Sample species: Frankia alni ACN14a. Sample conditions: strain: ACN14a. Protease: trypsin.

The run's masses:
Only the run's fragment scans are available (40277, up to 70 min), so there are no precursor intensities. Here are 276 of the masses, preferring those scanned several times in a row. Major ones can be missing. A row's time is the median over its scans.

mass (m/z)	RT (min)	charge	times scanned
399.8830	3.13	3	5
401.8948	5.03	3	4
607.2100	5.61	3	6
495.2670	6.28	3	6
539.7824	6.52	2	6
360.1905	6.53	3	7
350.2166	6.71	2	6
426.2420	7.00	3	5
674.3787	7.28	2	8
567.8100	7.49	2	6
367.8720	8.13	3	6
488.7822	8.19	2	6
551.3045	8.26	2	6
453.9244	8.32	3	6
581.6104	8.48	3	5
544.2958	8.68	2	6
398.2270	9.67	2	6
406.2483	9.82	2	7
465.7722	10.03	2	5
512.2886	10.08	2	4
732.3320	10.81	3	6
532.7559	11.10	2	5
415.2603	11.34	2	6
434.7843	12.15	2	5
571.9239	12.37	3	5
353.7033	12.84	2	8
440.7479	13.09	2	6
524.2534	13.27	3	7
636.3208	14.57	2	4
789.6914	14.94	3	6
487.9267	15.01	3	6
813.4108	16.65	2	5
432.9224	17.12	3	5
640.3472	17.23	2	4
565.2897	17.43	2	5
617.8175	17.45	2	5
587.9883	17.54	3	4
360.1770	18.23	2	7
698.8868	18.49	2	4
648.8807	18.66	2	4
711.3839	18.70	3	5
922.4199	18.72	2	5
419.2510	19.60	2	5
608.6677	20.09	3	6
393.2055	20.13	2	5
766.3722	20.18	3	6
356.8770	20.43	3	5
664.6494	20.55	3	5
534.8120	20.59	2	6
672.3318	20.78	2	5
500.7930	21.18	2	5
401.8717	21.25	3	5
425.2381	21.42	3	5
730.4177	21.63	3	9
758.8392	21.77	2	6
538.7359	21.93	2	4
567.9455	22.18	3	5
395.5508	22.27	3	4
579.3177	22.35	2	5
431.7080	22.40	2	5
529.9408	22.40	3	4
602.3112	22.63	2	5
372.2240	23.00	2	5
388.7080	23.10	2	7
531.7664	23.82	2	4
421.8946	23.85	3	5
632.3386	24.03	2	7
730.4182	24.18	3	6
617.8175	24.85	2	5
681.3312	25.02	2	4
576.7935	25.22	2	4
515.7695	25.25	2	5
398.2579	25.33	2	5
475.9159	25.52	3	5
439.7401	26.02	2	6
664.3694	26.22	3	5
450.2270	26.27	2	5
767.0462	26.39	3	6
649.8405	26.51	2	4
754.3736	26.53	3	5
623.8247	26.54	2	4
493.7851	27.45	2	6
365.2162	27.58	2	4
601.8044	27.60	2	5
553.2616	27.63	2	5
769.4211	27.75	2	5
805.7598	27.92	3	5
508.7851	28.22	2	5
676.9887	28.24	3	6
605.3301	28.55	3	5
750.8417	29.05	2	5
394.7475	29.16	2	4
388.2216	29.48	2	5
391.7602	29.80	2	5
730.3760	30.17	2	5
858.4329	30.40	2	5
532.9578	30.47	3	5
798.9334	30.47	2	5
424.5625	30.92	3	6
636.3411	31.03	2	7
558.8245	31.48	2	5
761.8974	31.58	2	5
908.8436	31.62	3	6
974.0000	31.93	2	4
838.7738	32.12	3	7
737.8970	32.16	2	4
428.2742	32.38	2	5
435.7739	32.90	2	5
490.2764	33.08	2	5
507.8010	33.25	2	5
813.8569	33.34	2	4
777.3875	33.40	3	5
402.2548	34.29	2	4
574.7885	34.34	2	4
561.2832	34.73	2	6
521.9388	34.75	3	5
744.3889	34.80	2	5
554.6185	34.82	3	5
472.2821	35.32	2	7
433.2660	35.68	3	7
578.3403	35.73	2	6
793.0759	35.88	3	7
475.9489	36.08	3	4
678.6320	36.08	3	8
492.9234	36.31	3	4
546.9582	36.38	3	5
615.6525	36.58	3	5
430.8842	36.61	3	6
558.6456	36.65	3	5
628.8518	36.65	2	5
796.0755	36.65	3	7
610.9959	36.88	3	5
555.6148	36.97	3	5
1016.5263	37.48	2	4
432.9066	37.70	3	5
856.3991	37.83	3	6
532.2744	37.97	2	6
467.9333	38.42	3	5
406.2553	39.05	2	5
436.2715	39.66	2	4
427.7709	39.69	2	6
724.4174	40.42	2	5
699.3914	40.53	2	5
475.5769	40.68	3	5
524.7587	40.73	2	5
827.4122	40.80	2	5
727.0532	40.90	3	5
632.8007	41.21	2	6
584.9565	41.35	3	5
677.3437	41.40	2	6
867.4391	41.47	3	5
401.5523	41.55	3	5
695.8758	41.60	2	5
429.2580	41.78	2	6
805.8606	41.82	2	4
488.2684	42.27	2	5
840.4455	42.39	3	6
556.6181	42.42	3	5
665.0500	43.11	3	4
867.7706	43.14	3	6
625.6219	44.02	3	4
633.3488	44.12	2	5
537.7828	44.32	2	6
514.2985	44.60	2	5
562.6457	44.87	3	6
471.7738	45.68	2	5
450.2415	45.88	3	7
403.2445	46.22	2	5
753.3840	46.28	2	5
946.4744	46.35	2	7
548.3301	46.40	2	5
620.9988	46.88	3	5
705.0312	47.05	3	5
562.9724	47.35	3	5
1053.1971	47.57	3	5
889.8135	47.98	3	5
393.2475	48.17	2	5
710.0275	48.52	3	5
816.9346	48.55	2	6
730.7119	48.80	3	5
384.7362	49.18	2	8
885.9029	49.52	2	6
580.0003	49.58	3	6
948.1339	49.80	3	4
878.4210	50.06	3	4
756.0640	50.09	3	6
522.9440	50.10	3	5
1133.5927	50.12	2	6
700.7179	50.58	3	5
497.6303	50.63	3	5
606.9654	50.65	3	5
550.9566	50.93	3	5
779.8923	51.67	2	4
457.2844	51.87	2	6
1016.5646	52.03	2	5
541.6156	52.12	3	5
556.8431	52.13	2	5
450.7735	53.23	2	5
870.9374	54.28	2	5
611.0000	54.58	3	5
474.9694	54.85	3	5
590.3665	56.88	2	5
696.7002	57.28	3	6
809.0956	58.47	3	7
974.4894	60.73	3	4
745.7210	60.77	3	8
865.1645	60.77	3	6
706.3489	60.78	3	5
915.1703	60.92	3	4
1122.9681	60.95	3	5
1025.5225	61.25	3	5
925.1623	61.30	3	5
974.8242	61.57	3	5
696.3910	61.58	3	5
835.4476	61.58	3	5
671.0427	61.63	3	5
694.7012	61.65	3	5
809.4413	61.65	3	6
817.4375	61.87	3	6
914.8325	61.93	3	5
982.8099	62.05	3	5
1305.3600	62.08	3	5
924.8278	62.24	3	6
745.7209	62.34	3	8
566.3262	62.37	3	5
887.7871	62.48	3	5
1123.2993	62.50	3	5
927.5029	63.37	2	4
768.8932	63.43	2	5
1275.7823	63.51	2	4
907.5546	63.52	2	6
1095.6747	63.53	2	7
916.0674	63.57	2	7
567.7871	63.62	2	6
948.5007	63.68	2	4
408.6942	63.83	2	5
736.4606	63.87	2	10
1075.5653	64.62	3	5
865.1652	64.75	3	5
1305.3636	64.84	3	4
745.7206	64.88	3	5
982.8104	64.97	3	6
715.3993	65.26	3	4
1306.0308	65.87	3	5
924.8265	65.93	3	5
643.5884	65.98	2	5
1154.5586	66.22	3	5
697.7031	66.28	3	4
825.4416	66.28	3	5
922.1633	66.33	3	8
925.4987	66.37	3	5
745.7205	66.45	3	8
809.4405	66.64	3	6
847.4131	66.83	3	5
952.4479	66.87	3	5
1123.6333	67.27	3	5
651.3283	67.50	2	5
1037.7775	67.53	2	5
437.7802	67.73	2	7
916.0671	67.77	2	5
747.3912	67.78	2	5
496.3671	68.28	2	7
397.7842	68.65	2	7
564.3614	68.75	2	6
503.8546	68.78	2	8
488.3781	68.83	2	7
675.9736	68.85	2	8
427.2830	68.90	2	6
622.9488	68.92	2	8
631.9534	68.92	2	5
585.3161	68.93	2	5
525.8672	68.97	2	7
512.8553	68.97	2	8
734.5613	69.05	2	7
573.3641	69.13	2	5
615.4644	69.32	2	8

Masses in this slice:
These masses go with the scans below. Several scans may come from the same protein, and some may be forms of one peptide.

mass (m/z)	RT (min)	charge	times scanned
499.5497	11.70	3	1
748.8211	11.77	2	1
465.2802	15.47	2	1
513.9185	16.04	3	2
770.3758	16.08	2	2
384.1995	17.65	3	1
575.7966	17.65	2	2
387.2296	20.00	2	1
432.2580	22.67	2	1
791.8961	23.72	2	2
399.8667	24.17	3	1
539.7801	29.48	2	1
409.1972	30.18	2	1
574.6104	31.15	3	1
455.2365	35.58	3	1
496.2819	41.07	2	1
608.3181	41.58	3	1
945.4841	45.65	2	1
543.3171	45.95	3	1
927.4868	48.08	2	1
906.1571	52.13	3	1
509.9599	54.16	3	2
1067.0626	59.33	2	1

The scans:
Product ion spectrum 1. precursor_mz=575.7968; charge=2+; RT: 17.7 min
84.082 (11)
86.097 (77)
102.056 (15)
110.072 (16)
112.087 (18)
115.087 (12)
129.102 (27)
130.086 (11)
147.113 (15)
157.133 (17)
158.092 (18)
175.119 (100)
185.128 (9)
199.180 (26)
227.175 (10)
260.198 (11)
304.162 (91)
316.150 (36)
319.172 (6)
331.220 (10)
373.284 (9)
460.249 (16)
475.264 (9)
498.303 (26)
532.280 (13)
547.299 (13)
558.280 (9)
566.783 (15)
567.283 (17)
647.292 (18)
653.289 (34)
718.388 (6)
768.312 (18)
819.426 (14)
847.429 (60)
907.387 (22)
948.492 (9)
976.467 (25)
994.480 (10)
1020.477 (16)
Assignment: ILRDYGEER, near certain, 99%
Source protein: Ribosomal RNA small subunit methyltransferase H (rsmH, Q0RNP9)
Peak identities: 175.119 is y1 +R; 304.162 is y2 +E; 653.289 is y5 +YGE; 768.312 is y6 +D; 227.175 is b2 +IL; 498.303 is b4 +RD; 718.388 is b6 +YG; 847.429 is b7 +E; 976.467 is b8 +E; 158.092 is y1-NH3; 907.387 is y7-NH3; 1020.477 is y8-NH3; 199.180 is a2; 567.283 is precursor-NH3++; 86.097 is imm(L/I); 102.056 is imm(E); 112.087 is imm(R-NH3)

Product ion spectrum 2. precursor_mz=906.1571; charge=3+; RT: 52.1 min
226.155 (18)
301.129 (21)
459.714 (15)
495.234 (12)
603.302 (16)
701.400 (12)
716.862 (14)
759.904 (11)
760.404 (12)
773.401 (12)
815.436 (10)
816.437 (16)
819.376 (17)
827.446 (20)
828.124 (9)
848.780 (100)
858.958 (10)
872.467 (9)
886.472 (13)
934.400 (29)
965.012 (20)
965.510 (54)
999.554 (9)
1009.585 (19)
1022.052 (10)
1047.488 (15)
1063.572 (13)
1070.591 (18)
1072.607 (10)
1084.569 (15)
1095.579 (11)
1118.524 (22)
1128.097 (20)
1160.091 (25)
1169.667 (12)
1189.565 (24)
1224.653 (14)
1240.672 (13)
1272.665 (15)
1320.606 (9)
Assignment: ERLGLSADEIPGGHLVALANPSAVTAR at M+2, very likely, 90%
Source protein: AB hydrolase-1 domain-containing protein (FRAAL6818, Q0RAU9)
Peak identities: 701.400 is y7; 815.436 is y8 +N; 886.472 is y9 +A; 999.554 is y10 +L; 1070.591 is y11 +A; 1169.667 is y12 +V; 1084.569 is b10; 716.862 is b14++; 773.401 is b15++ +L; 816.437 is y8 M+1

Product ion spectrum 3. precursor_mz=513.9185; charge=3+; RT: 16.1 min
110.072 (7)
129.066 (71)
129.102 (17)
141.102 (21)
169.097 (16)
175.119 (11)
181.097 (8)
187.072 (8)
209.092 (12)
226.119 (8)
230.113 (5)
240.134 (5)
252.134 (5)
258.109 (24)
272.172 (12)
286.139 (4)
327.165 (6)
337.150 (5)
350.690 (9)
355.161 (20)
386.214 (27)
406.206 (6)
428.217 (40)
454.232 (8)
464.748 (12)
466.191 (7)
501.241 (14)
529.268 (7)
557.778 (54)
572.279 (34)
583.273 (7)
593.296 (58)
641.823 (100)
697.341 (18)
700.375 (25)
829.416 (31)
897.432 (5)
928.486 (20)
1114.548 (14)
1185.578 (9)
Assignment: GAEPAGEVEKADNPR, near certain, 99%
Source protein: Ribosomal RNA small subunit methyltransferase H (rsmH, Q0RNP9)
Peak identities: 175.119 is y1 +R; 272.172 is y2 +P; 386.214 is y3 +N; 501.241 is y4 +D; 572.279 is y5 +A; 700.375 is y6 +K; 350.690 is y6++; 829.416 is y7 +E; 928.486 is y8 +V; 464.748 is y8++; 529.268 is y9++ +E; 1114.548 is y10 +G; 557.778 is y10++; 1185.578 is y11 +A; 593.296 is y11++; 641.823 is y12++ +P; 428.217 is y12+++; 129.066 is b2 +GA; 258.109 is b3 +E; 355.161 is b4 +P; 406.206 is y7-H2O++; 697.341 is y13-H2O++; 337.150 is b4-H2O; 230.113 is a3; 327.165 is a4; 141.102 is internal-PA-CO; 169.097 is internal-PA; 187.072 is internal-GE; 226.119 is internal-PAG; 286.139 is internal-GEV; 454.232 is internal-PAGEV; 583.273 is internal-PAGEVE

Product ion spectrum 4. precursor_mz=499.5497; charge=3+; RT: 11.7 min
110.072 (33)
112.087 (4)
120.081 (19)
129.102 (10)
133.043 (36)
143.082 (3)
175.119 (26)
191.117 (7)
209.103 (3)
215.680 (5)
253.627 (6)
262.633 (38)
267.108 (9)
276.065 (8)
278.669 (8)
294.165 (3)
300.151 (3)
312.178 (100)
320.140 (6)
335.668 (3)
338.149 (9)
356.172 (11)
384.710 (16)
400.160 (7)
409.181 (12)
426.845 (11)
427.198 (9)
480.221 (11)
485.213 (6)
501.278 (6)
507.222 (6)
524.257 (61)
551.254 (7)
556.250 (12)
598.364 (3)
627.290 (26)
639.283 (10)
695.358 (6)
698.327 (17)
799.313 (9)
Assignment: FAHEAAAC[Carbamidomethyl]DPDHR, near certain, 99%
Source protein: Translocation protein TolB (FRAAL5628, Q0RE51)
Peak identities: 175.119 is y1 +R; 312.178 is y2 +H; 524.257 is y4 +PD; 262.633 is y4++; 639.283 is y5 +D; 799.313 is y6 +C[Carbamidomethyl]; 400.160 is y6++; 426.845 is y11+++; 356.172 is b3 +FAH; 485.213 is b4 +E; 556.250 is b5 +A; 627.290 is b6 +A; 698.327 is b7 +A; 294.165 is y2-H2O; 253.627 is y4-H2O++; 191.117 is a2; 143.082 is internal-AA; 209.103 is internal-AH; 267.108 is internal-HE; 276.065 is internal-C[Carbamidomethyl]D; 409.181 is internal-AHEA; 110.072 is imm(H); 112.087 is imm(R-NH3); 120.081 is imm(F); 133.043 is imm(C(cam))

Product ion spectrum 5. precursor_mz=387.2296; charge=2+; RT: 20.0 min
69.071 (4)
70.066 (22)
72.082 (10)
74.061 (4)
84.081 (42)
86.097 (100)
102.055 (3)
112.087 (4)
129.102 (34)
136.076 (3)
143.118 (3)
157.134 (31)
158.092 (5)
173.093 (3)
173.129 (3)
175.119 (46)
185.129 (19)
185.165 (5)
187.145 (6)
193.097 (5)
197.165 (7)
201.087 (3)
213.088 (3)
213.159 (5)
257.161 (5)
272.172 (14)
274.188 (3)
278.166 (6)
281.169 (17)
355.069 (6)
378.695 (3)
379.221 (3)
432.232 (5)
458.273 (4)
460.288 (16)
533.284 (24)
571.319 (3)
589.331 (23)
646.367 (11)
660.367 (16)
Assignment: IAESVVR, near certain, 99%
Source protein: Ribosomal RNA small subunit methyltransferase H (rsmH, Q0RNP9)
Peak identities: 175.119 is y1 +R; 274.188 is y2 +V; 460.288 is y4 +SV; 589.331 is y5 +E; 660.367 is y6 +A; 185.129 is b2 +IA; 158.092 is y1-NH3; 257.161 is y2-NH3; 571.319 is y5-H2O; 157.134 is a2; 173.093 is internal-AE-CO; 201.087 is internal-AE; 72.082 is imm(V); 86.097 is imm(L/I); 102.055 is imm(E); 112.087 is imm(R-NH3)

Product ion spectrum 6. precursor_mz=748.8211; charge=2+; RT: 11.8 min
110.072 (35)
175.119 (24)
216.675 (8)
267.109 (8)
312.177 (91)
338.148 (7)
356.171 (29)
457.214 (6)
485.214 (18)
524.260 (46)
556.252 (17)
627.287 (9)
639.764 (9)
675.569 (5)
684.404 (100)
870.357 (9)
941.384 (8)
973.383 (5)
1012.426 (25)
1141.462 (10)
The same neutral mass as scan 4, at another charge and at about the same time. Shared peaks include that scan's b3, b4, b5, b6, y1, y2 and y4.
Assignment: FAHEAAAC[Carbamidomethyl]DPDHR, near certain, 99%
Source protein: Translocation protein TolB (FRAAL5628, Q0RE51)
Peak identities: 175.119 is y1 +R; 312.177 is y2 +H; 524.260 is y4 +PD; 870.357 is y7 +AC[Carbamidomethyl]D; 941.384 is y8 +A; 1012.426 is y9 +A; 1141.462 is y10 +E; 639.764 is y11++ +H; 356.171 is b3 +FAH; 485.214 is b4 +E; 556.252 is b5 +A; 627.287 is b6 +A; 973.383 is b9 +AC[Carbamidomethyl]D; 267.109 is internal-HE; 338.148 is internal-AHE; 110.072 is imm(H)

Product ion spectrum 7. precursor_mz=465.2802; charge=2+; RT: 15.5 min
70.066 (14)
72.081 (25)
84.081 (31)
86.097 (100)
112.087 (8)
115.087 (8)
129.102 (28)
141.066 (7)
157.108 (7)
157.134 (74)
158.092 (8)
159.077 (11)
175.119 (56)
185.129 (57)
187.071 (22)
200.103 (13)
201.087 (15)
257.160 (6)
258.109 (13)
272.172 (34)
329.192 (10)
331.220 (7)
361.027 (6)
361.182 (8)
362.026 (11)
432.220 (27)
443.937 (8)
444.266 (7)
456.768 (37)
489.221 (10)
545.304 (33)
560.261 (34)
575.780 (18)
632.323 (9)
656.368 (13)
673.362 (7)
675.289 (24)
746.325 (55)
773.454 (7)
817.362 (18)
Assignment: no peptide assigned
Some peaks fit a peptide that may have been co-isolated: LAADAC[Carbamidomethyl]GPR, 2+, precursor 465.72. Ions: 175.119 is y1; 185.129 is b2; 272.172 is y2; 329.192 is y3; 489.221 is y4; 560.261 is y5; 675.289 is y6; 746.325 is y7; 817.362 is y8

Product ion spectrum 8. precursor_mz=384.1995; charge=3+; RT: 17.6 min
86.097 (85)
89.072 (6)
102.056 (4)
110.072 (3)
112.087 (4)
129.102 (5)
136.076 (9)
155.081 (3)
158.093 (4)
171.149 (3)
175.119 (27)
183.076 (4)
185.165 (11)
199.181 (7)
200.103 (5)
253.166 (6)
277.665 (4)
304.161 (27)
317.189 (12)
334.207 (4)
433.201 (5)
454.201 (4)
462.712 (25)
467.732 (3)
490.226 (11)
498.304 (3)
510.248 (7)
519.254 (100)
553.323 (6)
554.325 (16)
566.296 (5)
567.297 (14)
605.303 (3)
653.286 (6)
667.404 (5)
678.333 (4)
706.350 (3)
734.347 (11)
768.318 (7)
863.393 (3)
Same neutral mass as scan 1, at another charge and at about the same time. Shared peaks include scan 1's b4, y1, y2, y5 and y6.
Assignment: ILRDYGEER, near certain, 99%
Source protein: Ribosomal RNA small subunit methyltransferase H (rsmH, Q0RNP9)
Peak identities: 175.119 is y1 +R; 304.161 is y2 +E; 433.201 is y3 +E; 490.226 is y4 +G; 653.286 is y5 +Y; 768.318 is y6 +D; 462.712 is y7++ +R; 519.254 is y8++ +L; 498.304 is b4; 158.093 is y1-NH3; 454.201 is y7-NH3++; 510.248 is y8-H2O++; 199.181 is a2; 86.097 is imm(L/I); 102.056 is imm(E); 112.087 is imm(R-NH3); 136.076 is imm(Y)

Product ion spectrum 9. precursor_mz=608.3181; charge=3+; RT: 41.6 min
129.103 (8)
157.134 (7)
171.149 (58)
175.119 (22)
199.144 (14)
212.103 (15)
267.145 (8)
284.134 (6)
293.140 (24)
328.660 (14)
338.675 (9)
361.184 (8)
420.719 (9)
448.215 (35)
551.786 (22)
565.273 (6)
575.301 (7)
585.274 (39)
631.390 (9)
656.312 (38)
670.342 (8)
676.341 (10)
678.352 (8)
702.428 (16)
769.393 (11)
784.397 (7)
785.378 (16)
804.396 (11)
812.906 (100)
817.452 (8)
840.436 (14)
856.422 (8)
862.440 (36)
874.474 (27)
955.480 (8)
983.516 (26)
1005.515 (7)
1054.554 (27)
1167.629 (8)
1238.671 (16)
Assignment: VVGLDRDLDALAHSGER, near certain, 99%
Source protein: Ribosomal RNA small subunit methyltransferase H (rsmH, Q0RNP9)
Peak identities: 175.119 is y1 +R; 361.184 is y3 +GE; 448.215 is y4 +S; 585.274 is y5 +H; 293.140 is y5++; 656.312 is y6 +A; 328.660 is y6++; 769.393 is y7 +L; 840.436 is y8 +A; 420.719 is y8++; 670.342 is y12++; 784.397 is y14++ +LD; 812.906 is y15++ +G; 862.440 is y16++ +V; 199.144 is b2 +VV; 983.516 is b9; 1054.554 is b10 +A; 1167.629 is b11 +L; 1238.671 is b12 +A; 284.134 is y5-H2O++; 804.396 is y15-NH3++; 171.149 is a2

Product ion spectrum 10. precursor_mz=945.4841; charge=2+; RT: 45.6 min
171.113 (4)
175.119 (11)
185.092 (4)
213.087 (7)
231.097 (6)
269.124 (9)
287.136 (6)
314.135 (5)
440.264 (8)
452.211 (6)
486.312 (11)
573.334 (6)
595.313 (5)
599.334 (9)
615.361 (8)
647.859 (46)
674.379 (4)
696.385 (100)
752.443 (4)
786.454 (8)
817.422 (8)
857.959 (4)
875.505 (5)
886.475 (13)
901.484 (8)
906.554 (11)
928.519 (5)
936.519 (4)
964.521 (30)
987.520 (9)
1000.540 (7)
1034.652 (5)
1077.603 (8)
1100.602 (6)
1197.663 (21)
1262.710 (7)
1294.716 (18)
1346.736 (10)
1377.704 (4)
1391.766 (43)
Assignment: ASQPDPPPLTGVDNVVGAR, very likely, 90%
Source protein: Translocation protein TolB (FRAAL5628, Q0RE51)
Peak identities: 175.119 is y1 +R; 615.361 is y6; 886.475 is y9 +GVD; 987.520 is y10 +T; 1100.602 is y11 +L; 1197.663 is y12 +P; 599.334 is y12++; 1294.716 is y13 +P; 647.859 is y13++; 1391.766 is y14 +P; 696.385 is y14++; 287.136 is b3 +ASQ; 269.124 is b3-H2O; 185.092 is internal-PD-CO; 213.087 is internal-PD

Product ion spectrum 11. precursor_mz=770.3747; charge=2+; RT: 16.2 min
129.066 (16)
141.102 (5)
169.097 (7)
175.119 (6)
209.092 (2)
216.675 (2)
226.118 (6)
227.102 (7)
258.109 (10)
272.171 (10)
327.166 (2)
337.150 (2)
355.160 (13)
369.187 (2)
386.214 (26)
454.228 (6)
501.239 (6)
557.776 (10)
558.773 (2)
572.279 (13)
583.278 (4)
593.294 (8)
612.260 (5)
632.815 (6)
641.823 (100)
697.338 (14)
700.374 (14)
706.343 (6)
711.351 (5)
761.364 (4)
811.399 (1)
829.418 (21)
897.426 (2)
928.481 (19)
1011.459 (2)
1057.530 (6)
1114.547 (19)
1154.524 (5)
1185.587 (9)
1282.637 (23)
The same neutral mass as scan 3, at another charge and at about the same time. Recurring here: scan 3's y6, y7, y8, y10, y10++, y11, y11++ and y12++.
Assignment: GAEPAGEVEKADNPR, near certain, 99%
Source protein: Ribosomal RNA small subunit methyltransferase H (rsmH, Q0RNP9)
Peak identities: 175.119 is y1 +R; 272.171 is y2 +P; 386.214 is y3 +N; 501.239 is y4 +D; 572.279 is y5 +A; 700.374 is y6 +K; 829.418 is y7 +E; 928.481 is y8 +V; 1057.530 is y9 +E; 1114.547 is y10 +G; 557.776 is y10++; 1185.587 is y11 +A; 593.294 is y11++; 1282.637 is y12 +P; 641.823 is y12++; 706.343 is y13++ +E; 129.066 is b2 +GA; 258.109 is b3 +E; 355.160 is b4 +P; 612.260 is b7 +AGE; 1154.524 is b12; 369.187 is y3-NH3; 811.399 is y7-H2O; 632.815 is y12-H2O++; 697.338 is y13-H2O++; 337.150 is b4-H2O; 327.166 is a4; 761.364 is precursor-H2O++; 141.102 is internal-PA-CO; 169.097 is internal-PA; 209.092 is internal-EP-H2O; 226.118 is internal-PAG; 227.102 is internal-EP; 454.228 is internal-PAGEV

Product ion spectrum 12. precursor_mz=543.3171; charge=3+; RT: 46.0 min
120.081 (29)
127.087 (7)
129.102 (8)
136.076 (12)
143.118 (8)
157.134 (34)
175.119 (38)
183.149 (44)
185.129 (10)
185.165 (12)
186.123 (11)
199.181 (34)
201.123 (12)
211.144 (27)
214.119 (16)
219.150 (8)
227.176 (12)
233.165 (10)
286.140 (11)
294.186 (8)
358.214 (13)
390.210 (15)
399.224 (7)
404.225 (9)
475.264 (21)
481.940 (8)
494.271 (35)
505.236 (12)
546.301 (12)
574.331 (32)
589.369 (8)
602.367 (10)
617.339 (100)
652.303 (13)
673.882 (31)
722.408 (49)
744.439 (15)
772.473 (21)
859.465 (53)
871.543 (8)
Assignment: AIPLFVGGASEAAIRR, very likely, 85%
Source protein: Alkanesulfonate monooxygenase (FRAAL3541, Q0RJX6)
Peak identities: 175.119 is y1 +R; 358.214 is y6++; 494.271 is y10++; 617.339 is y12++ +FV; 673.882 is y13++ +L; 722.408 is y14++ +P; 481.940 is y14+++; 185.129 is b2 +AI; 157.134 is a2; 183.149 is internal-IP-CO; 211.144 is internal-IP; 214.119 is internal-VGG; 120.081 is imm(F)

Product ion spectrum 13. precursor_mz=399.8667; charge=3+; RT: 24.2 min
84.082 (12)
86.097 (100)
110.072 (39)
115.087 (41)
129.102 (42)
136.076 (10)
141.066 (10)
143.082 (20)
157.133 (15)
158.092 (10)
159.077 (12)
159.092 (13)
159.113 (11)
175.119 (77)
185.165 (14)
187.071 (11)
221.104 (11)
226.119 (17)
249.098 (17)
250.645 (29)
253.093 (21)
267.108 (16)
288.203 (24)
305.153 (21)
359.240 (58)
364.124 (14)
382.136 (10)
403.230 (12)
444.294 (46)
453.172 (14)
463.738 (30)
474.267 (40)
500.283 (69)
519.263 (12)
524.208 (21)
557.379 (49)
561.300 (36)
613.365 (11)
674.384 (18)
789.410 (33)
Assignment: AAEHDLSDAIR, near certain, 99%
Source protein: Uncharacterized protein (FRAAL4514, Q0RH77)
Peak identities: 175.119 is y1 +R; 288.203 is y2 +I; 359.240 is y3 +A; 474.267 is y4 +D; 561.300 is y5 +S; 674.384 is y6 +L; 789.410 is y7 +D; 463.738 is y8++ +H; 143.082 is b2 +AA; 524.208 is b5 +EHD; 158.092 is y1-NH3; 115.087 is a2; 159.077 is internal-DA-CO; 187.071 is internal-DA; 249.098 is internal-EH-H2O; 253.093 is internal-HD; 267.108 is internal-EH; 364.124 is internal-EHD-H2O; 382.136 is internal-EHD; 453.172 is internal-AEHD; 86.097 is imm(L/I); 110.072 is imm(H)

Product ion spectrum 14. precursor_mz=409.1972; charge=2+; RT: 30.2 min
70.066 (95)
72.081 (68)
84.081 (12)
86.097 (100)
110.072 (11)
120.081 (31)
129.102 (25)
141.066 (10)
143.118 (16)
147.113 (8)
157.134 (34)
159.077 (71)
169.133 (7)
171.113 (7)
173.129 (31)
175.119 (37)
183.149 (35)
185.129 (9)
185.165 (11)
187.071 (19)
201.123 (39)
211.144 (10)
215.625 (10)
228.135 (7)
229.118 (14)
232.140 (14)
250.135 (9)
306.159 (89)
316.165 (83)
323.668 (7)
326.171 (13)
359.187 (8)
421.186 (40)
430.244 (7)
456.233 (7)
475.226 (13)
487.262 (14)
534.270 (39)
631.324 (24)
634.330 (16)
Assignment: DAPLDMR, near certain, 99%
Source protein: Ribosomal RNA small subunit methyltransferase H (rsmH, Q0RNP9)
Peak identities: 175.119 is y1 +R; 306.159 is y2 +M; 421.186 is y3 +D; 534.270 is y4 +L; 631.324 is y5 +P; 316.165 is y5++; 187.071 is b2 +DA; 159.077 is a2; 183.149 is internal-PL-CO; 201.123 is internal-LD-CO; 211.144 is internal-PL; 229.118 is internal-LD; 326.171 is internal-PLD; 70.066 is imm(P); 86.097 is imm(L/I)

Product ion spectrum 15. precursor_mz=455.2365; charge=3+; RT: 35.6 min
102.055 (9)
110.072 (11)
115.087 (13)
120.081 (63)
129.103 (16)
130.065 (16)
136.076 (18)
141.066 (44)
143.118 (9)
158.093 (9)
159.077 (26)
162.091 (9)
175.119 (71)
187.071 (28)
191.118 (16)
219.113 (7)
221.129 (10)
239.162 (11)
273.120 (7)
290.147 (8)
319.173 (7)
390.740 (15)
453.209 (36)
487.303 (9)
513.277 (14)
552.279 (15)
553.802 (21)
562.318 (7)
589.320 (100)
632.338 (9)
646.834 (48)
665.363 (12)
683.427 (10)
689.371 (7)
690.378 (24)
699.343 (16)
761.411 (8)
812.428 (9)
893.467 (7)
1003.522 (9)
Assignment: ADAGRLDLVYDR, near certain, 99%
Source protein: Translocation protein TolB (FRAAL5628, Q0RE51)
Peak identities: 175.119 is y1 +R; 290.147 is y2 +D; 453.209 is y3 +Y; 552.279 is y4 +V; 665.363 is y5 +L; 893.467 is y7 +LD; 553.802 is y9++ +GR; 589.320 is y10++ +A; 646.834 is y11++ +D; 187.071 is b2 +AD; 699.343 is b7; 812.428 is b8 +L; 158.093 is y1-NH3; 273.120 is y2-NH3; 159.077 is a2; 136.076 is imm(Y)

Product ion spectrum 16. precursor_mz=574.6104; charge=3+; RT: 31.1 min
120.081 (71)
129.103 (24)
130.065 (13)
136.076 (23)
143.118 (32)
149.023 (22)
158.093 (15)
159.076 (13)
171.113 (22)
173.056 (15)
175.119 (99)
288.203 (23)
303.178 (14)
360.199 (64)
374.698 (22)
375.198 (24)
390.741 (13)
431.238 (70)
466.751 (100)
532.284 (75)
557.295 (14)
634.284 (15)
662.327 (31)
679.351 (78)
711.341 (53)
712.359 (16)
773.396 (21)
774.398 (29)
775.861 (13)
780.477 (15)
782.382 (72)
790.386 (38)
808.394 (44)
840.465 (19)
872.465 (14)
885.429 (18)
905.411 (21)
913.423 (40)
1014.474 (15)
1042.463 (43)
Assignment: AVGRDPDAMEFTAGGAR at M+1, near certain, 99%
Source protein: Alkanesulfonate monooxygenase (FRAAL3541, Q0RJX6)
Peak identities: 175.119 is y1 +R; 303.178 is y3 +GA; 360.199 is y4 +G; 431.238 is y5 +A; 532.284 is y6 +T; 679.351 is y7 +F; 808.394 is y8 +E; 775.861 is y15++; 171.113 is b2 +AV; 711.341 is b7; 782.382 is b8 +A; 913.423 is b9 +M; 1042.463 is b10 +E; 158.093 is y1-NH3; 662.327 is y7-NH3; 790.386 is y8-H2O; 143.118 is a2; 885.429 is a9; 1014.474 is a10; 120.081 is imm(F)

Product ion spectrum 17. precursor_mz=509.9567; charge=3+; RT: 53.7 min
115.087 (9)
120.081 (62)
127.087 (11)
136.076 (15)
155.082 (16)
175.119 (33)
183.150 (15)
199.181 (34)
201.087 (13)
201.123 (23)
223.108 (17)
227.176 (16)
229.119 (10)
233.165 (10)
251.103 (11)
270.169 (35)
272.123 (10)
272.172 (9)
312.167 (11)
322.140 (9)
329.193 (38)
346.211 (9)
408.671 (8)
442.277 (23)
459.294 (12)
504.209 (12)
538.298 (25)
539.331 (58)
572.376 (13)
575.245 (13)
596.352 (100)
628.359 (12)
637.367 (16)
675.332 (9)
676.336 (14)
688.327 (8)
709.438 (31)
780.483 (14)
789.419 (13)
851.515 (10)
Assignment: LLSYAEAALGPIGPR, near certain, 99%
Source protein: AB hydrolase-1 domain-containing protein (FRAAL6818, Q0RAU9)
Peak identities: 175.119 is y1 +R; 272.172 is y2 +P; 329.193 is y3 +G; 442.277 is y4 +I; 539.331 is y5 +P; 270.169 is y5++; 596.352 is y6 +G; 709.438 is y7 +L; 851.515 is y9 +AA; 227.176 is b2 +LL; 312.167 is y3-NH3; 199.181 is a2; 127.087 is internal-GP-CO; 155.082 is internal-GP; 201.087 is internal-AE; 201.123 is internal-LS; 223.108 is internal-SY-CO; 251.103 is internal-SY; 272.123 is internal-AEA; 322.140 is internal-SYA; 136.076 is imm(Y)

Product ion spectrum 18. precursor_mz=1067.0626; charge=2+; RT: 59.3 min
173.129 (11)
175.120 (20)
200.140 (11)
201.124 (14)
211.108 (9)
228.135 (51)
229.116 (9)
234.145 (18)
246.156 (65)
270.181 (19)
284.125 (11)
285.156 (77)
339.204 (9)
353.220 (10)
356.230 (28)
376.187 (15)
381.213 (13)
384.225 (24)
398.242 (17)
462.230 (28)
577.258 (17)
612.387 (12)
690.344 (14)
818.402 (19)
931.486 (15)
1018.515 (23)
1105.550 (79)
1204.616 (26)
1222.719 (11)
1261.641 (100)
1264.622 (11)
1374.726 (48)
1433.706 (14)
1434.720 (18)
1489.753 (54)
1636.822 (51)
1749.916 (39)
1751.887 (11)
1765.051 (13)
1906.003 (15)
Assignment: VQGVLFDLGVSSLQLDTDAR, near certain, 99%
Source protein: Ribosomal RNA small subunit methyltransferase H (rsmH, Q0RNP9)
Peak identities: 175.120 is y1 +R; 246.156 is y2 +A; 462.230 is y4 +TD; 577.258 is y5 +D; 690.344 is y6 +L; 818.402 is y7 +Q; 931.486 is y8 +L; 1018.515 is y9 +S; 1105.550 is y10 +S; 1204.616 is y11 +V; 1261.641 is y12 +G; 1374.726 is y13 +L; 1489.753 is y14 +D; 1636.822 is y15 +F; 1749.916 is y16 +L; 1906.003 is y18 +GV; 228.135 is b2 +VQ; 285.156 is b3 +G; 384.225 is b4 +V; 211.108 is b2-NH3; 200.140 is a2; 356.230 is a4; 173.129 is internal-SL-CO; 201.124 is internal-SL; 270.181 is internal-GVL; 376.187 is internal-LFD; 398.242 is internal-QGVL

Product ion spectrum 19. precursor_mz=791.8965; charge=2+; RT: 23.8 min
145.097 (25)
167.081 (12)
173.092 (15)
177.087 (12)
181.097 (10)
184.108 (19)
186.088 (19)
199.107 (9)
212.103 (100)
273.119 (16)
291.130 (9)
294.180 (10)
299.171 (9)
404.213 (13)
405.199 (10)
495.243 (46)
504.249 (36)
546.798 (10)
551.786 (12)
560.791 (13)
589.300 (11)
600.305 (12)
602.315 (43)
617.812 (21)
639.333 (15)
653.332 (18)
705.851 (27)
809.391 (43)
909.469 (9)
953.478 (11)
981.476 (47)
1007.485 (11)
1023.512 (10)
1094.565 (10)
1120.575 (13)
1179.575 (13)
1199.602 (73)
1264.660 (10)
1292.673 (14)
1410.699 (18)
Assignment: TAPNPDRTQPTIGGAS, very likely, 90%
Source protein: Ribosomal RNA small subunit methyltransferase H (rsmH, Q0RNP9)
Peak identities: 177.087 is y2 +AS; 291.130 is y4 +GG; 404.213 is y5 +I; 602.315 is y7 +PT; 1199.602 is y12; 600.305 is y12++; 1410.699 is y14 +PN; 705.851 is y14++; 173.092 is b2 +TA; 981.476 is b9; 1179.575 is b11 +PT; 273.119 is y4-H2O; 145.097 is a2; 953.478 is a9; 181.097 is internal-PT-H2O; 184.108 is internal-PN-CO; 186.088 is internal-GGA; 199.107 is internal-PT; 212.103 is internal-PN; 299.171 is internal-IGGA

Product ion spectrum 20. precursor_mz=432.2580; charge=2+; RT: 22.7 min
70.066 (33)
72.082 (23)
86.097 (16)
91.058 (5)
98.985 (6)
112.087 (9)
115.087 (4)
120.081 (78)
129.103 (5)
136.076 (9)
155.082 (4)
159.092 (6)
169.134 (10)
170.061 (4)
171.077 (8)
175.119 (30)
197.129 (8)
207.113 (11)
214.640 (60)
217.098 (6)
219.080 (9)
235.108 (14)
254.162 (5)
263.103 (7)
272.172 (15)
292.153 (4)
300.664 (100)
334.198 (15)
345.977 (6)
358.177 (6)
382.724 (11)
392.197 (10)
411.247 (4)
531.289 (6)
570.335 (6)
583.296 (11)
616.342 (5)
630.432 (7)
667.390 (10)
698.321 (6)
Assignment: VPPPGAGLR, near certain, 98%
Source protein: Uncharacterized protein (FRAAL4514, Q0RH77)
Peak identities: 175.119 is y1 +R; 570.335 is y6; 667.390 is y7 +P; 334.198 is y7++; 382.724 is y8++ +P; 197.129 is b2 +VP; 169.134 is a2; 70.066 is imm(P); 72.082 is imm(V); 86.097 is imm(L/I); 112.087 is imm(R-NH3)

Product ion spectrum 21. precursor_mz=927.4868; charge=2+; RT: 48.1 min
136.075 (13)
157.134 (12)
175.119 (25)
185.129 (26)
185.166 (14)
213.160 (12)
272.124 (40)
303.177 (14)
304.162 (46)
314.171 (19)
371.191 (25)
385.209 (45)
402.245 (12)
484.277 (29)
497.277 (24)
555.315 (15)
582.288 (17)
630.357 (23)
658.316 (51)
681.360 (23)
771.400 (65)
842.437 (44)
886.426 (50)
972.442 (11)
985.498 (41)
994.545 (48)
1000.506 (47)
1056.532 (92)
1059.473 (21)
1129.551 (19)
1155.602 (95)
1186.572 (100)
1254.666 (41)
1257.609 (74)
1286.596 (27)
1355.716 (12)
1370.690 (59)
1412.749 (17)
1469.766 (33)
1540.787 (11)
Assignment: LAEAGGTVVAVDLPAADER, near certain, 99%
Source protein: AB hydrolase-1 domain-containing protein (FRAAL6818, Q0RAU9)
Peak identities: 175.119 is y1 +R; 304.162 is y2 +E; 658.316 is y6; 771.400 is y7 +L; 886.426 is y8 +D; 985.498 is y9 +V; 1056.532 is y10 +A; 1155.602 is y11 +V; 1254.666 is y12 +V; 1355.716 is y13 +T; 1412.749 is y14 +G; 1469.766 is y15 +G; 1540.787 is y16 +A; 185.129 is b2 +LA; 314.171 is b3 +E; 385.209 is b4 +A; 582.288 is b7-H2O; 681.360 is b8-H2O; 157.134 is a2; 272.124 is internal-AEA

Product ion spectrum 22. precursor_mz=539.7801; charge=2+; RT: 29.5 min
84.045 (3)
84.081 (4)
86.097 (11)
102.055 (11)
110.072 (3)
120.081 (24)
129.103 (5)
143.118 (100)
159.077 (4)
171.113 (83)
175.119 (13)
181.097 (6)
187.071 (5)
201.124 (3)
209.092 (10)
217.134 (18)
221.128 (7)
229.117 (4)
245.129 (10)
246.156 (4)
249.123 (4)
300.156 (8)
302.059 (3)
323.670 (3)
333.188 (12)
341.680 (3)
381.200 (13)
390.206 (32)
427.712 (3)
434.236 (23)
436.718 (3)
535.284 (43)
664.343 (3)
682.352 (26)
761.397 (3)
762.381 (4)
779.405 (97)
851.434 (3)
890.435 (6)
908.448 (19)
Assignment: AVEPFTTSAR, near certain, 99%
Source protein: Ribosomal RNA small subunit methyltransferase H (rsmH, Q0RNP9)
Peak identities: 175.119 is y1 +R; 246.156 is y2 +A; 333.188 is y3 +S; 434.236 is y4 +T; 535.284 is y5 +T; 682.352 is y6 +F; 341.680 is y6++; 779.405 is y7 +P; 390.206 is y7++; 908.448 is y8 +E; 171.113 is b2 +AV; 300.156 is b3 +E; 664.343 is y6-H2O; 761.397 is y7-H2O; 762.381 is y7-NH3; 381.200 is y7-H2O++; 890.435 is y8-H2O; 143.118 is a2; 159.077 is internal-SA; 201.124 is internal-VE-CO; 217.134 is internal-PF-CO; 221.128 is internal-FT-CO; 229.117 is internal-VE; 245.129 is internal-PF; 249.123 is internal-FT; 84.045 is imm(E-H2O); 102.055 is imm(E); 120.081 is imm(F)

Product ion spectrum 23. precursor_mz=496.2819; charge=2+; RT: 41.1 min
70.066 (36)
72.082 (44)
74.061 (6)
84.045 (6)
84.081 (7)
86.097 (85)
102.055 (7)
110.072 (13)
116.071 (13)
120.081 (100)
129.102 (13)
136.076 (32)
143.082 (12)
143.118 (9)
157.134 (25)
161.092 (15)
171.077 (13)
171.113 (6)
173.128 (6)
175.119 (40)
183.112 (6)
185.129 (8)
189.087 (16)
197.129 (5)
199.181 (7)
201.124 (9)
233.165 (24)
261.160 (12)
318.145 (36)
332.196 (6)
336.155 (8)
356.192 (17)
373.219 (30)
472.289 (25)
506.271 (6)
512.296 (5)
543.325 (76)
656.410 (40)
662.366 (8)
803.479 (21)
Assignment: STFLAVPTR, near certain, 99%
Source protein: ABC-2 type transport system permease protein (FRAAL6618, Q0RBE5)
Peak identities: 175.119 is y1 +R; 373.219 is y3 +PT; 472.289 is y4 +V; 543.325 is y5 +A; 656.410 is y6 +L; 803.479 is y7 +F; 189.087 is b2 +ST; 336.155 is b3 +F; 356.192 is y3-NH3; 171.077 is b2-H2O; 318.145 is b3-H2O; 161.092 is a2; 143.118 is internal-AV-CO; 157.134 is internal-LA-CO; 171.113 is internal-AV; 185.129 is internal-LA; 197.129 is internal-VP; 233.165 is internal-FL-CO; 261.160 is internal-FL; 332.196 is internal-FLA; 70.066 is imm(P); 72.082 is imm(V); 74.061 is imm(T); 86.097 is imm(L/I); 120.081 is imm(F)

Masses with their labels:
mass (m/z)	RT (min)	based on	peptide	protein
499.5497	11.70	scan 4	FAHEAAAC[Carbamidomethyl]DPDHR	Translocation protein TolB (Q0RE51)
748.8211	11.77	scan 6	FAHEAAAC[Carbamidomethyl]DPDHR	Translocation protein TolB (Q0RE51)
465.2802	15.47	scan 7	no label	-
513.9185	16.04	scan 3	GAEPAGEVEKADNPR	rsmH
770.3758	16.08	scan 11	GAEPAGEVEKADNPR	rsmH
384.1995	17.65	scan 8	ILRDYGEER	rsmH
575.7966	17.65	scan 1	ILRDYGEER	rsmH
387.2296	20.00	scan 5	IAESVVR	rsmH
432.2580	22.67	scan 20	VPPPGAGLR	Uncharacterized protein (Q0RH77)
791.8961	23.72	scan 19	TAPNPDRTQPTIGGAS	rsmH
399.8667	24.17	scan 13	AAEHDLSDAIR	Uncharacterized protein (Q0RH77)
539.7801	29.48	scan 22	AVEPFTTSAR	rsmH
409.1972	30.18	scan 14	DAPLDMR	rsmH
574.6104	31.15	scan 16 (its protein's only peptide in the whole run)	AVGRDPDAMEFTAGGAR at M+1	Alkanesulfonate monooxygenase (Q0RJX6) (rests on one peptide)
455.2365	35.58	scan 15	ADAGRLDLVYDR	Translocation protein TolB (Q0RE51)
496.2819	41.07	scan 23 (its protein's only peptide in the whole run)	STFLAVPTR	ABC-2 type transport system permease protein (Q0RBE5) (rests on one peptide)
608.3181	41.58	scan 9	VVGLDRDLDALAHSGER	rsmH
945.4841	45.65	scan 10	ASQPDPPPLTGVDNVVGAR	Translocation protein TolB (Q0RE51)
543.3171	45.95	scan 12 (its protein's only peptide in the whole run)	AIPLFVGGASEAAIRR	Alkanesulfonate monooxygenase (Q0RJX6) (rests on one peptide)
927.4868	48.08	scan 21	LAEAGGTVVAVDLPAADER	AB hydrolase-1 domain-containing protein (Q0RAU9)
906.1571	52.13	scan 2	ERLGLSADEIPGGHLVALANPSAVTAR at M+2	AB hydrolase-1 domain-containing protein (Q0RAU9)
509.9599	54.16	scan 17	LLSYAEAALGPIGPR	AB hydrolase-1 domain-containing protein (Q0RAU9)
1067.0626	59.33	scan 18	VQGVLFDLGVSSLQLDTDAR	rsmH

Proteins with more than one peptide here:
- Scans 1, 3, 5, 8, 9, 11, 14, 18, 19 and 22: 8 peptides of Ribosomal RNA small subunit methyltransferase H (rsmH, Q0RNP9). These scans cover residues 48-64, 95-114, 121-127, 151-159, 164-170, 173-182, 284-298 and 310-325 of its 325 residues.
- Scans 2, 17 and 21: 3 peptides of AB hydrolase-1 domain-containing protein (FRAAL6818, Q0RAU9). These scans cover residues 20-38 and 224-265 of its 265 residues.
- Scans 4, 6, 10 and 15: 3 peptides of Translocation protein TolB (FRAAL5628, Q0RE51). These scans cover residues 167-179 and 275-305 of its 381 residues.
- Scans 12 and 16: 2 peptides of Alkanesulfonate monooxygenase (FRAAL3541, Q0RJX6). These scans cover residues 181-196 and 231-247 of its 293 residues.
- Scans 13 and 20: 2 peptides of Uncharacterized protein (FRAAL4514, Q0RH77). These scans cover residues 137-156 of its 264 residues.